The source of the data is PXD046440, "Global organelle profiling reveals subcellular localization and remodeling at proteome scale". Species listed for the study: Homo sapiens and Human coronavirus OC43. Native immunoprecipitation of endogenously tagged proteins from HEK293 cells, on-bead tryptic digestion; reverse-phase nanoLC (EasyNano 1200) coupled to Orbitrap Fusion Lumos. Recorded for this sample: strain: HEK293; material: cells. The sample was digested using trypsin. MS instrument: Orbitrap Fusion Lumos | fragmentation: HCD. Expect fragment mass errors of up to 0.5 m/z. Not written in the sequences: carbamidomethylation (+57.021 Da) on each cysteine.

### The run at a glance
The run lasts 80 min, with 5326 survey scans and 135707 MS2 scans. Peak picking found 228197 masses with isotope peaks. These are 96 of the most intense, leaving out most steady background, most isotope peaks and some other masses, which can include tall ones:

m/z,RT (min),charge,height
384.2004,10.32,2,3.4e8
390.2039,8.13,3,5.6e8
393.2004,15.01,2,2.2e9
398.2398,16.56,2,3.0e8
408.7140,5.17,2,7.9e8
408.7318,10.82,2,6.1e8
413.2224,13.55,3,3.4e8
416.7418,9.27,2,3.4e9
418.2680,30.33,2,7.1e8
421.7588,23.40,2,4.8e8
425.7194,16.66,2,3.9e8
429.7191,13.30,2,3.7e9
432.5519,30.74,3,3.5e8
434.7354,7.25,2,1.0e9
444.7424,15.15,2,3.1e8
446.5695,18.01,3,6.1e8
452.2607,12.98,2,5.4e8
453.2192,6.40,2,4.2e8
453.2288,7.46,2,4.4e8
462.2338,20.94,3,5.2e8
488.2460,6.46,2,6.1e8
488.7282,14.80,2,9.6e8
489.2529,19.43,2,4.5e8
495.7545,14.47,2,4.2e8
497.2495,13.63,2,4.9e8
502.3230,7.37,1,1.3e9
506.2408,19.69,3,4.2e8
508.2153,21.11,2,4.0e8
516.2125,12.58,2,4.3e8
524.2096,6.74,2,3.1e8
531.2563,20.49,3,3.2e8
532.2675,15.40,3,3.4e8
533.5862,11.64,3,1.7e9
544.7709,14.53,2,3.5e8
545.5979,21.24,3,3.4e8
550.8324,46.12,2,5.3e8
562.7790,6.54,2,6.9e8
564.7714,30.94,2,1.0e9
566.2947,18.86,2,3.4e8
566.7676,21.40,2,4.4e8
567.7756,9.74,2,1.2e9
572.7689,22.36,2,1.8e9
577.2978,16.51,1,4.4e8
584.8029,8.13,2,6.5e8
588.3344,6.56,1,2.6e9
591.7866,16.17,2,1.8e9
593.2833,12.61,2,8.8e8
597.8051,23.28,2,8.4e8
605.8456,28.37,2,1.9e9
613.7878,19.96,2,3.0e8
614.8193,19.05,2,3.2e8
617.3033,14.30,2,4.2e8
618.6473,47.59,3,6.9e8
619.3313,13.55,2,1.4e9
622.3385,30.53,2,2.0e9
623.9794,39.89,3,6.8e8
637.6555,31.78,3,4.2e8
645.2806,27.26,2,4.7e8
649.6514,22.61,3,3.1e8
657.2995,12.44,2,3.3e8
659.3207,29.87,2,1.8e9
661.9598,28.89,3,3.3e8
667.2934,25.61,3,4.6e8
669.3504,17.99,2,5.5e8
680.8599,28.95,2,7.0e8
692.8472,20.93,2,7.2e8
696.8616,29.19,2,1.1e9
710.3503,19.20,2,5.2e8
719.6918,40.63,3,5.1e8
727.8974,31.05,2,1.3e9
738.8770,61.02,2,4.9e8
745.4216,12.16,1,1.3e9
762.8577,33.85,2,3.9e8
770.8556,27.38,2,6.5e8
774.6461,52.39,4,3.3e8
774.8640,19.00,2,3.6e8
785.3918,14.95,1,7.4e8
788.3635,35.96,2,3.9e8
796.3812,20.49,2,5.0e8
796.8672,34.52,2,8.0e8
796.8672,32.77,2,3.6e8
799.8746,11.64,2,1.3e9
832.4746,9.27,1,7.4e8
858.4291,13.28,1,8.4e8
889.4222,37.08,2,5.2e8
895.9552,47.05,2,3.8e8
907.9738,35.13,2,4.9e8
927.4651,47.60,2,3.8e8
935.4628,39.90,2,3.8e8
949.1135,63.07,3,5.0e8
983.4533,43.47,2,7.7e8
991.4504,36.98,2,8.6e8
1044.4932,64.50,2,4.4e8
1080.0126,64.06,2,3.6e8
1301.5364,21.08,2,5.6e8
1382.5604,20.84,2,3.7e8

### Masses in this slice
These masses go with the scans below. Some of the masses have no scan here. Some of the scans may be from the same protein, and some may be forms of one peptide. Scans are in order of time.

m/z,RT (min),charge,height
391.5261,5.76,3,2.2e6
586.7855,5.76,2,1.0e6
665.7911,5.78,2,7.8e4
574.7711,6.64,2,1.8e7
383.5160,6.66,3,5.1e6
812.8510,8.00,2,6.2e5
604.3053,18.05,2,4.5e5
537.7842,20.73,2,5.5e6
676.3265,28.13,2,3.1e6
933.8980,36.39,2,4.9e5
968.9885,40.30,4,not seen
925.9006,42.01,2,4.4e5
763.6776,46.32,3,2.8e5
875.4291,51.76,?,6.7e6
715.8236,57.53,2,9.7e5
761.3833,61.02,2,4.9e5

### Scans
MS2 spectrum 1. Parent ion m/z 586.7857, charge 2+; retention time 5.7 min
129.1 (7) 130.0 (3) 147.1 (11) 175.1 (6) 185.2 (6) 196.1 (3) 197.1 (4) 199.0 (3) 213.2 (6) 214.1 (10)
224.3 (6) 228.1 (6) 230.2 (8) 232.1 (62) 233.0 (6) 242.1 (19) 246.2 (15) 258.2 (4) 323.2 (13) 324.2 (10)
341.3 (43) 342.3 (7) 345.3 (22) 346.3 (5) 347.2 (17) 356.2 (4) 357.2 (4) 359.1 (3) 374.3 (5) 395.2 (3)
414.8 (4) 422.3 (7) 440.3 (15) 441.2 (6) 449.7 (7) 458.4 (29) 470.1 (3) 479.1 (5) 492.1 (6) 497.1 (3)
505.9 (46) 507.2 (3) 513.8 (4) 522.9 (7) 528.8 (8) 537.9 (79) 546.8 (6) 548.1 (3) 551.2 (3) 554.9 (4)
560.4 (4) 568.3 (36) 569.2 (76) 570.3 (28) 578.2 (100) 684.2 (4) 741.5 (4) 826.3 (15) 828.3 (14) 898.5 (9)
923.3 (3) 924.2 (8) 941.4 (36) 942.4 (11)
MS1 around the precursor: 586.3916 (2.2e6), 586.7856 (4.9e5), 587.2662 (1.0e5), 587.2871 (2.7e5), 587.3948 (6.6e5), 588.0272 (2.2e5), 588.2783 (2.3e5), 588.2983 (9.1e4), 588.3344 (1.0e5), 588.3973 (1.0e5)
Identified fragments: y1 = 175.1; y2 = 232.1; y3 = 347.2; y8^2 = 458.4; y9^2 = 522.9; b2 = 258.2; b7 = 826.3; b8 = 941.4; y2-H2O = 214.1; y8-NH3 = 898.5; b8-H2O = 923.3; a2 = 230.2; precursor-H2O^2 = 578.2; b8 M+1 = 942.4
Likeliest peptide: QEPVRTDDGR
Assignment confidence: 98%
Source protein: Rho-related GTP-binding protein RhoB (RHOB, P62745)

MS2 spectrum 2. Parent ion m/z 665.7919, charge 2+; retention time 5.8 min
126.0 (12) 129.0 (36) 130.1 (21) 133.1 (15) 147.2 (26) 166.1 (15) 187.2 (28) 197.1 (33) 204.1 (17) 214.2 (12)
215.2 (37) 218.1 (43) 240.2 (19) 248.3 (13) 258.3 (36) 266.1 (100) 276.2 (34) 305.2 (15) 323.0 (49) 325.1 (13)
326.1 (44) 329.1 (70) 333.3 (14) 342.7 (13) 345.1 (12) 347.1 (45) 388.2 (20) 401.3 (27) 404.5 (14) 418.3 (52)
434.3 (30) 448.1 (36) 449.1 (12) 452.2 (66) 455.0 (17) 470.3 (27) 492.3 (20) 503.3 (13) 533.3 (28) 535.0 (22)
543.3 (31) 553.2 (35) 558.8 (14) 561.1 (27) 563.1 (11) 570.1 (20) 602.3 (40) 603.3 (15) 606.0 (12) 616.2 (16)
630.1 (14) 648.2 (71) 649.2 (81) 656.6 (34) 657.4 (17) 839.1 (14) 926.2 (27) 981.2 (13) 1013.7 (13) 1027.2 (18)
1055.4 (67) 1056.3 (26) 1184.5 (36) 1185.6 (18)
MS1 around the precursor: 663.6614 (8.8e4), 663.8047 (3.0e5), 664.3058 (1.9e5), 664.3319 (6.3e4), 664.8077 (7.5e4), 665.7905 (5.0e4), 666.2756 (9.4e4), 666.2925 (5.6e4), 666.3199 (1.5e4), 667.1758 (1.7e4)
Identified fragments: y1 = 147.2; y2 = 276.2; y4 = 492.3; b8 = 926.2; b9 = 1055.4; b10 = 1184.5; y1-H2O = 129.0; y3-NH3 = 388.2; precursor-H2O^2 = 656.6; b9 M+1 = 1056.3; b10 M+1 = 1185.6
Likeliest peptide: SRDYTSESEEK
Assignment confidence: 80%
Other candidates: something unlisted [20%]
Source protein: Protein Aster-B (GRAMD1B, Q3KR37), if the peptide is right

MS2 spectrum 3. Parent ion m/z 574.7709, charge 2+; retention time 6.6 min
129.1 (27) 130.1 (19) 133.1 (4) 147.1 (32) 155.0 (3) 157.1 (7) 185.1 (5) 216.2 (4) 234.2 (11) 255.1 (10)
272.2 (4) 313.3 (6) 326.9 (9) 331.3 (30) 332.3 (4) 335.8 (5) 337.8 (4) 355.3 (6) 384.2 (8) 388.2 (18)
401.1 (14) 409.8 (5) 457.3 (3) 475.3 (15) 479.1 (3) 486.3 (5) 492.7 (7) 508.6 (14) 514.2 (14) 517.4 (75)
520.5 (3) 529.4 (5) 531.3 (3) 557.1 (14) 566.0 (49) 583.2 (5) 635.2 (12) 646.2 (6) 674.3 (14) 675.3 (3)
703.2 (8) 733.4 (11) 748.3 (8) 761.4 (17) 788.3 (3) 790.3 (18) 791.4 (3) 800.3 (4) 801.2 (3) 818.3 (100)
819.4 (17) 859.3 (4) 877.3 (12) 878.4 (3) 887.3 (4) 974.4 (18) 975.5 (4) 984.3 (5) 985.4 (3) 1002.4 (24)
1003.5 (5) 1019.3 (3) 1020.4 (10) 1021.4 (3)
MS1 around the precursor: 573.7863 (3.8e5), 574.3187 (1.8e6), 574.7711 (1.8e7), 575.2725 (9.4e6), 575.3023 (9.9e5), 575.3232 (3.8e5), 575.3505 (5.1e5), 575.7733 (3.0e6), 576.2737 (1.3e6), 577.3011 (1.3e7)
Identified fragments: y1 = 147.1; y2 = 234.2; y3 = 331.3; y4 = 388.2; y5 = 475.3; y6 = 635.2; y7 = 748.3; y8 = 877.3; y9^2 = 517.4; b2 = 272.2; b3 = 401.1; b4 = 514.2; b5 = 674.3; b6 = 761.4; b7 = 818.3; b9 = 1002.4; y1-H2O = 129.1; y2-H2O = 216.2; y3-H2O = 313.3; y5-H2O = 457.3; b2-NH3 = 255.1; b3-NH3 = 384.2; b7-H2O = 800.3; b9-H2O = 984.3; a4 = 486.3; a5 = 646.2; a7 = 790.3; a9 = 974.4; precursor-H2O^2 = 566.0; b5 M+1 = 675.3; b7 M+1 = 819.4; y8 M+1 = 878.4; b9 M+1 = 1003.5
Likeliest peptide: DRELCSGPSK
Assignment confidence: 99%
Source protein: DNA-3-methyladenine glycosylase (MPG, P29372)

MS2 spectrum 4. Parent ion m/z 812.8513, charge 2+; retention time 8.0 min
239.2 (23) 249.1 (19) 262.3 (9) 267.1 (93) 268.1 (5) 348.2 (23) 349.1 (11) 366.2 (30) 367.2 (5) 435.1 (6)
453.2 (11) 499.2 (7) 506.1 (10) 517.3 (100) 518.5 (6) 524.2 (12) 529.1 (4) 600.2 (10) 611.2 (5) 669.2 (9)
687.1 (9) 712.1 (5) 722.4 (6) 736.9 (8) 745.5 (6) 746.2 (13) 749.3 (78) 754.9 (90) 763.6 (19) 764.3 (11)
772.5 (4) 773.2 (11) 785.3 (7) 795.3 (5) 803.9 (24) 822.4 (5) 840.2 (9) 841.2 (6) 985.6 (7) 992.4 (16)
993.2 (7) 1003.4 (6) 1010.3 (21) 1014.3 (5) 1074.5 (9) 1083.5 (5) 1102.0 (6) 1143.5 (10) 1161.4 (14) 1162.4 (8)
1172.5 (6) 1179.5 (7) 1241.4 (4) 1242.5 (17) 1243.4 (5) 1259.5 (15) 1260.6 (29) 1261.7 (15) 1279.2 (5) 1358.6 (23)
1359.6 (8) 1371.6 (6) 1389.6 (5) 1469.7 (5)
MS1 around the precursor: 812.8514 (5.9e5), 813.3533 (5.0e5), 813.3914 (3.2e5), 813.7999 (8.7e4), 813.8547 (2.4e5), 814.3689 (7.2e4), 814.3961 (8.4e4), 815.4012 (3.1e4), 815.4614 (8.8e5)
Identified fragments: -
Likeliest peptide: unassigned

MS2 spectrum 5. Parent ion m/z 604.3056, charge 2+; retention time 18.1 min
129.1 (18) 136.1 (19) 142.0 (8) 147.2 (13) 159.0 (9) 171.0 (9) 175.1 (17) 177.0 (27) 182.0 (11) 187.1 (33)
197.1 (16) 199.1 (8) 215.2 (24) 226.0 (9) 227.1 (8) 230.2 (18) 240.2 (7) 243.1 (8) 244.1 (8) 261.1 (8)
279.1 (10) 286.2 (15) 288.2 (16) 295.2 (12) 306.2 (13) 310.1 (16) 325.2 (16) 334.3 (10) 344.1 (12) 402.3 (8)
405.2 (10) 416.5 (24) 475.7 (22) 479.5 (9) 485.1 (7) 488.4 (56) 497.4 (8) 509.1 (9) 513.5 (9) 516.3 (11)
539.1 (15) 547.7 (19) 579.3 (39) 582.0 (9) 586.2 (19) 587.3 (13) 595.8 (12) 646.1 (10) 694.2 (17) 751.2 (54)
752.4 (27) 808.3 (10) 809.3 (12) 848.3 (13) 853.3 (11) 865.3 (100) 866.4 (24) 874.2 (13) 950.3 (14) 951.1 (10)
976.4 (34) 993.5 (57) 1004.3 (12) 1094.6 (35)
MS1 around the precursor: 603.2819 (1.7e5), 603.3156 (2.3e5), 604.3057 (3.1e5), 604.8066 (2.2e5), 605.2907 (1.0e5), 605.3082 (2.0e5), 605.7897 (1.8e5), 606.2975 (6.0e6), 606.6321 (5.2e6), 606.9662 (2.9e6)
Identified fragments: y1 = 175.1; y2 = 288.2; y3 = 416.5; y4 = 579.3; y5 = 694.2; y6 = 751.2; y7 = 865.3; y8 = 993.5; y9 = 1094.6; y9^2 = 547.7; b2 = 215.2; y8-NH3 = 976.4; y8-H2O^2 = 488.4; b2-H2O = 197.1; b3-H2O = 325.2; a2 = 187.1; immonium Y = 136.1; y6 M+1 = 752.4; y7 M+1 = 866.4
Likeliest peptide: ITQNGDYQLR
Assignment confidence: 99%
Source protein: AP-1 complex subunit mu-1 (AP1M1, Q9BXS5)

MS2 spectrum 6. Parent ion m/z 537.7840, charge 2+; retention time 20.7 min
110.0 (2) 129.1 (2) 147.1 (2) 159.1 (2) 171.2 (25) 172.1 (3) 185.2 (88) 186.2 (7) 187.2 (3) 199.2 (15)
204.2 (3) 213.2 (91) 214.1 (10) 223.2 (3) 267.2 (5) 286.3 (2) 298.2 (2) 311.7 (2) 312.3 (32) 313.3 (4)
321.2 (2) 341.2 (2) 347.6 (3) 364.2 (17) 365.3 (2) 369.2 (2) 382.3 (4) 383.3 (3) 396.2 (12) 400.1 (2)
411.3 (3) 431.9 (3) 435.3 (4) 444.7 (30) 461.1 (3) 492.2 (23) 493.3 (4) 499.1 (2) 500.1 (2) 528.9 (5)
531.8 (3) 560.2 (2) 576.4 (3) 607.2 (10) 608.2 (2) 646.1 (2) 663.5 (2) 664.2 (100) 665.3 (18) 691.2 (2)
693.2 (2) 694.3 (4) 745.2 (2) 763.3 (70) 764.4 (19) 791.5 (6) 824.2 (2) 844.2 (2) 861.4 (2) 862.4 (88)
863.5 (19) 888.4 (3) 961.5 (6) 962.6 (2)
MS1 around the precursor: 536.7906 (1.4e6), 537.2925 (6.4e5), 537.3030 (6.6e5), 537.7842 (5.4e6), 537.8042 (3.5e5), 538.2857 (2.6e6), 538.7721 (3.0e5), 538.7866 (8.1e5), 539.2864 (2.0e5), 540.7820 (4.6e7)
Identified fragments: y1 = 147.1; y2 = 204.2; y3 = 364.2; y4 = 435.3; y5 = 492.2; y6 = 607.2; y7 = 664.2; y8 = 763.3; y8^2 = 382.3; y9 = 862.4; y9^2 = 431.9; y10 = 961.5; b2 = 213.2; b3 = 312.3; b4 = 411.3; y1-H2O = 129.1; a2 = 185.2; precursor-H2O^2 = 528.9; y3 M+1 = 365.3; y5 M+1 = 493.3; y6 M+1 = 608.2; y7 M+1 = 665.3; y8 M+1 = 764.4; y9 M+1 = 863.5; y10 M+1 = 962.6
Likeliest peptide: LVVVGDGACGK
Assignment confidence: 99%
Source protein: Rho-related GTP-binding protein RhoB (RHOB, P62745)

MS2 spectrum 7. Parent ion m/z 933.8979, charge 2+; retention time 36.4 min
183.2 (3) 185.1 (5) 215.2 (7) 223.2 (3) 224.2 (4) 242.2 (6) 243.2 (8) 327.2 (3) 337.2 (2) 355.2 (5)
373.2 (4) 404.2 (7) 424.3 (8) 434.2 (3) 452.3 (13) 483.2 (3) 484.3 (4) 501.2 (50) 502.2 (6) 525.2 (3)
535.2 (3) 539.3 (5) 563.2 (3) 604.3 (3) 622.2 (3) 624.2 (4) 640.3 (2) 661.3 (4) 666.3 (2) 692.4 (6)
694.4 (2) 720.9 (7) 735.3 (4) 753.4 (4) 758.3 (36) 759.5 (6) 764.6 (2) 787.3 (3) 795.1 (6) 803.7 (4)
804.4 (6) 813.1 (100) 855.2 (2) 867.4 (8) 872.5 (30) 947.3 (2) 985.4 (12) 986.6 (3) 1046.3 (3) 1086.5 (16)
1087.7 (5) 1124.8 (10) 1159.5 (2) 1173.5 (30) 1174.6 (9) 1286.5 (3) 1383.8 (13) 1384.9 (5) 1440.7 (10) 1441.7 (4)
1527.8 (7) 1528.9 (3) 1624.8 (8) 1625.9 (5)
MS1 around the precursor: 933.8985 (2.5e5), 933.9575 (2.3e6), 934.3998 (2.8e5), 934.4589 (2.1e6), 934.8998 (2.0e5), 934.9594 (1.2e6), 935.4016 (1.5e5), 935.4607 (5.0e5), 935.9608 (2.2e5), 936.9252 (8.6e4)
Identified fragments: y2 = 223.2; b4 = 525.2; b5 = 624.2; b6 = 787.3; b7 = 947.3; b8 = 1046.3; b9 = 1159.5; b12^2 = 758.3; y7-NH3 = 804.4
Likeliest peptide: SWHNVYCVINNQEM[Oxidation]G
Assignment confidence: 90%
Source protein: Spectrin beta chain, non-erythrocytic 1 (SPTBN1, Q01082)

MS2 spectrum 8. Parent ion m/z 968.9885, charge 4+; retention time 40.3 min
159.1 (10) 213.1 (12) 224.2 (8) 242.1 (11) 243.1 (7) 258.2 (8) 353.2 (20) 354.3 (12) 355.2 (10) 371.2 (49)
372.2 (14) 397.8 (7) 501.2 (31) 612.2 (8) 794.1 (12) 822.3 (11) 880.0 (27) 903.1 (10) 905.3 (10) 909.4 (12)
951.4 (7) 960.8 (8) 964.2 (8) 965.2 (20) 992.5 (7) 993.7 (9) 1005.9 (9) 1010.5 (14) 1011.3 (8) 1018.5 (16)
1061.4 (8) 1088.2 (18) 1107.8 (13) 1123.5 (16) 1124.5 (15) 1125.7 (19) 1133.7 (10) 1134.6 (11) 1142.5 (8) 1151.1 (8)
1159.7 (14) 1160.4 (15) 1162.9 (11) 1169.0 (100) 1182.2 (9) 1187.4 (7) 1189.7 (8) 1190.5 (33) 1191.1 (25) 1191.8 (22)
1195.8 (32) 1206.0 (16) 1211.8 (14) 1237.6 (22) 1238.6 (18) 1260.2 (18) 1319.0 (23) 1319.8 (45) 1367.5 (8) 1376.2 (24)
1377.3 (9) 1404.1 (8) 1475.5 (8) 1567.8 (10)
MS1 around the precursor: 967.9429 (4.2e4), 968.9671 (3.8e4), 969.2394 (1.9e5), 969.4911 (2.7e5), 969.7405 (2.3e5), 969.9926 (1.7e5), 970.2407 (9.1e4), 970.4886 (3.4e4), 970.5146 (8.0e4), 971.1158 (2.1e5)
Identified fragments: b3 = 371.2; b21^2 = 1190.5; b21^3 = 794.1; b23^2 = 1319.0; b23^3 = 880.0; b2-H2O = 224.2; b3-H2O = 353.2; b2 or y2-H2O = 242.1; b3 M+1 = 372.2
Likeliest peptide: LKEELEKHGM[Oxidation]QVPAQAQSTQEEEAGPGDVASPKPLK
Assignment confidence: 55%
Other candidates: something unlisted [45%]
Source protein: Synaptonemal complex central element protein 1 (SYCE1, Q8N0S2), if the peptide is right

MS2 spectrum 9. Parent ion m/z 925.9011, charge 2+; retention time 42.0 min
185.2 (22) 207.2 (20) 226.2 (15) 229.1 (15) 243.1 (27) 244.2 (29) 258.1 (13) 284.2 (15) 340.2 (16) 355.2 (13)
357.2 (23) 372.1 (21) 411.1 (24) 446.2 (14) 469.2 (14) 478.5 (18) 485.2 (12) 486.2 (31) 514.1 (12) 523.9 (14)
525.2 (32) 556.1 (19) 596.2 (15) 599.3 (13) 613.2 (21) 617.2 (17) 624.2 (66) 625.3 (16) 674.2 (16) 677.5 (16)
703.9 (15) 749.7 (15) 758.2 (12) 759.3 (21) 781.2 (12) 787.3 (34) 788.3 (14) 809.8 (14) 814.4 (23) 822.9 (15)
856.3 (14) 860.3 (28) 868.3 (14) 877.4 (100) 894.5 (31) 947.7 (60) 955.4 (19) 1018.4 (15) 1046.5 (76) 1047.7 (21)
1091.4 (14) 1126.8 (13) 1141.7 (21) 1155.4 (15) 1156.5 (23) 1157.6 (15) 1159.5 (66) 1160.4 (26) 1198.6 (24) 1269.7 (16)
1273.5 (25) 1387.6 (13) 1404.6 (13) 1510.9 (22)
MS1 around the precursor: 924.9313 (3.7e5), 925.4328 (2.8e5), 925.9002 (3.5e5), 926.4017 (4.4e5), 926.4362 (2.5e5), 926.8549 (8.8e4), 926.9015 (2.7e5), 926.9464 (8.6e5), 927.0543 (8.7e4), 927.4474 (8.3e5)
Against scan 7, this peptide measures about 15.99 Da lighter. The peaks in common include that scan's b4, b5, b6, b8 and b9. Moved by the same mass: scan 7's y2 to 207.2.
Identified fragments: y2 = 207.2; b3 = 411.1; b4 = 525.2; b5 = 624.2; b6 = 787.3; b8 = 1046.5; b9 = 1159.5; b10 = 1273.5; b11 = 1387.6; b13^2 = 822.9; y4-H2O = 446.2; y6-H2O = 674.2; a5 = 596.2; a6 = 759.3; a8 = 1018.4; b5 M+1 = 625.3; b9 M+1 = 1160.4
Likeliest peptide: SWHNVYCVINNQEMG
Assignment confidence: 99%
Source protein: Spectrin beta chain, non-erythrocytic 1 (SPTBN1, Q01082)

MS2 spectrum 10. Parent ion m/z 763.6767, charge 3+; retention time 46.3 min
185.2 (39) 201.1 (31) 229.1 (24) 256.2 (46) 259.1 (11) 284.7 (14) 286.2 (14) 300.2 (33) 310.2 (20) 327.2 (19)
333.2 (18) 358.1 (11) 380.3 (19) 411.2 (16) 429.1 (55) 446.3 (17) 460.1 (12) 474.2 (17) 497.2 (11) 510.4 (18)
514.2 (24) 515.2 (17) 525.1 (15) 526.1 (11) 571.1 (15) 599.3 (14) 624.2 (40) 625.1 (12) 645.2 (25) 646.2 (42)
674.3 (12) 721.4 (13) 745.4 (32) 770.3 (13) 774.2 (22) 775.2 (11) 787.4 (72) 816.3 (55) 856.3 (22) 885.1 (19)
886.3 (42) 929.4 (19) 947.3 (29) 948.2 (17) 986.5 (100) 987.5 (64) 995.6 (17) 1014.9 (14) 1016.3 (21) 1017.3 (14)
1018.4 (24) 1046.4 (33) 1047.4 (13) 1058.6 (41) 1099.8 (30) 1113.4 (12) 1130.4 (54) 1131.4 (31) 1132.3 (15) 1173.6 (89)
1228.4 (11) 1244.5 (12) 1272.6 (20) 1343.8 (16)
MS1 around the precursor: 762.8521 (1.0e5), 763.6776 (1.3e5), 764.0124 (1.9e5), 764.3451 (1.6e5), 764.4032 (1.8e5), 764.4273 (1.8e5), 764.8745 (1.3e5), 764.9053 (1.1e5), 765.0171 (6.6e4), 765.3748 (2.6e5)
Relative to scan 9, the neutral mass is about 438.22 Da heavier. Shared peaks include scan 9's b3, b4, b5, b6 and b8. Shifted by that mass: that scan's y2 to 645.2 (y5 here).
Identified fragments: y2 = 310.2; y3^2 = 229.1; y4 = 514.2; y5 = 645.2; y6 = 774.2; y8 = 1016.3; y9 = 1130.4; b3 = 411.2; b4 = 525.1; b5 = 624.2; b6 = 787.4; b7 = 947.3; b7^2 = 474.2; b8 = 1046.4; b6-NH3 = 770.3; b7-H2O = 929.4; a8 = 1018.4; y4-NH3 or a4 = 497.2; b5 M+1 = 625.1; y6 M+1 = 775.2; b7 M+1 = 948.2; y8 M+1 = 1017.3; b8 M+1 = 1047.4; y9 M+1 = 1131.4
Likeliest peptide: SWHNVYCVINNQEMGFYK
Assignment confidence: 99%
Source protein: Spectrin beta chain, non-erythrocytic 1 (SPTBN1, Q01082)

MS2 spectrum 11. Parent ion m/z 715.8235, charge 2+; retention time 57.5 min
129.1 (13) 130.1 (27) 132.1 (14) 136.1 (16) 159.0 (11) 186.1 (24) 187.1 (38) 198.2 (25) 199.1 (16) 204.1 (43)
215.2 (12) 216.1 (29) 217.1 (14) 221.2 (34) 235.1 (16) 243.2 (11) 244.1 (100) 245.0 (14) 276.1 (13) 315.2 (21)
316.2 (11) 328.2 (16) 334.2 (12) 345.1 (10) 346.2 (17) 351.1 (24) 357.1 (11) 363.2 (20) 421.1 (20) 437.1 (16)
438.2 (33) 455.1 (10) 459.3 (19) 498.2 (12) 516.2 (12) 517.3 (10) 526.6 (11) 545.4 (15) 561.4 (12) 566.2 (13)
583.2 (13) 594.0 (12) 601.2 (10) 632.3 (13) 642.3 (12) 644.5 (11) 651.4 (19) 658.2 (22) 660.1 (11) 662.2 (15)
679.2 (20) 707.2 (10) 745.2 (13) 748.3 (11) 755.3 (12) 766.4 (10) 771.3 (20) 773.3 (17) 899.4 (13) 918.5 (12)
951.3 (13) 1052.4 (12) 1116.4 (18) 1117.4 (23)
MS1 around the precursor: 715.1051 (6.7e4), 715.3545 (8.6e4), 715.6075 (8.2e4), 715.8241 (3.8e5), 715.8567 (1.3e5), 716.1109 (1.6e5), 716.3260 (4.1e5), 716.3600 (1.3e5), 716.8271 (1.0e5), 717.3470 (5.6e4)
Identified fragments: y2 = 204.1; y3 = 351.1; y4 = 438.2; y5 = 601.2; y6 = 658.2; y7 = 771.3; y8 = 918.5; y10 = 1116.4; b2 = 244.1; b3 = 315.2; y2-H2O = 186.1; y2-NH3 = 187.1; y4-NH3 = 421.1; b6-H2O = 642.3; b7-H2O = 755.3; a2 = 216.1; a6 = 632.3; immonium Y = 136.1; immonium W = 159.0
Likeliest peptide: GWAPTFLGYSM[Oxidation]QG
Assignment confidence: 99%
Source protein: Isoform B of Solute carrier family 25 member 3 (SLC25A3, Q00325-2) (or a close relative)

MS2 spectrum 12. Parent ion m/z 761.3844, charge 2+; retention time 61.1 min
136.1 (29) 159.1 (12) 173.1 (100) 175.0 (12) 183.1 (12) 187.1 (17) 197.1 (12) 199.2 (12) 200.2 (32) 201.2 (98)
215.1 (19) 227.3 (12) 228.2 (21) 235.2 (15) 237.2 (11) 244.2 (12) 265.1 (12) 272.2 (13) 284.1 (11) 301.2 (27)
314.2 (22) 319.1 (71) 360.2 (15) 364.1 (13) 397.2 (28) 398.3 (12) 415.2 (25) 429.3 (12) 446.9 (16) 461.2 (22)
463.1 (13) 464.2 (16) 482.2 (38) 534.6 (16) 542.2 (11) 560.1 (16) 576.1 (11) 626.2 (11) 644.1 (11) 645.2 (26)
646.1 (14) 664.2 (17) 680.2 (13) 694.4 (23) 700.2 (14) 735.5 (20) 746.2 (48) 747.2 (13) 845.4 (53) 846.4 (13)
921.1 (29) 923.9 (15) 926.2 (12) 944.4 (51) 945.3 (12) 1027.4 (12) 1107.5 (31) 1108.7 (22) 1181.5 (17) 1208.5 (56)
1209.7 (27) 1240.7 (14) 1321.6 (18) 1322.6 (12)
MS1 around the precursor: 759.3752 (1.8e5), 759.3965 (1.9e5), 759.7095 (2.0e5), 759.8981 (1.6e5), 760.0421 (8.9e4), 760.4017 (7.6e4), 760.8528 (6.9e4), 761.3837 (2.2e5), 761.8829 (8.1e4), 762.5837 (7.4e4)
Identified fragments: y2 = 319.1; y3 = 482.2; y4 = 645.2; y5 = 746.2; y6 = 845.4; y7 = 944.4; y8 = 1107.5; y9 = 1208.5; y10 = 1321.6; b2 = 201.2; b3 = 314.2; b4 = 415.2; b2-H2O = 183.1; b4-H2O = 397.2; a2 = 173.1; immonium Y = 136.1; y4 M+1 = 646.1; y5 M+1 = 747.2; y6 M+1 = 846.4; y7 M+1 = 945.3; y8 M+1 = 1108.7; y9 M+1 = 1209.7
Likeliest peptide: SIITYVVTYYHY
Assignment confidence: 99%
Source protein: Spectrin beta chain, non-erythrocytic 1 (SPTBN1, Q01082)

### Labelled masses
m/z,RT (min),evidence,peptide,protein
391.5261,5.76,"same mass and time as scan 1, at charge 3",QEPVRTDDGR,RHOB
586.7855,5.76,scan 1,QEPVRTDDGR,RHOB
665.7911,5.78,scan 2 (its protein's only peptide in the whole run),SRDYTSESEEK (uncertain),"GRAMD1B, if the peptide is right (rests on one peptide)"
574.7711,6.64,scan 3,DRELCSGPSK,MPG
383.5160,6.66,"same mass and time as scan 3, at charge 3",DRELCSGPSK,MPG
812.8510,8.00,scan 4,unlabelled,-
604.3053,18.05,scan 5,ITQNGDYQLR,AP1M1
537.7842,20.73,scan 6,LVVVGDGACGK,RHOB
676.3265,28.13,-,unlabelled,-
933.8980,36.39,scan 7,SWHNVYCVINNQEM[Oxidation]G,SPTBN1
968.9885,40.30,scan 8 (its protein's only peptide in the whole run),LKEELEKHGM[Oxidation]QVPAQAQSTQEEEAGPGDVASPKPLK (uncertain),"SYCE1, if the peptide is right (rests on one peptide)"
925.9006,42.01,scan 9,SWHNVYCVINNQEMG,SPTBN1
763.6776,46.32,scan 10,SWHNVYCVINNQEMGFYK,SPTBN1
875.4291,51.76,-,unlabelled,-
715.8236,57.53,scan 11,GWAPTFLGYSM[Oxidation]QG,SLC25A3 (or a close relative)
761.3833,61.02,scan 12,SIITYVVTYYHY,SPTBN1

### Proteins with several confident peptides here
- Scans 1 and 6: 2 peptides of Rho-related GTP-binding protein RhoB (RHOB, P62745). These scans cover residues 8-18 and 136-145 of its 196 residues.
- Scans 7, 9, 10 and 12: 3 peptides of Spectrin beta chain, non-erythrocytic 1 (SPTBN1, Q01082). These scans cover residues 265-276 and 2221-2238 of its 2364 residues.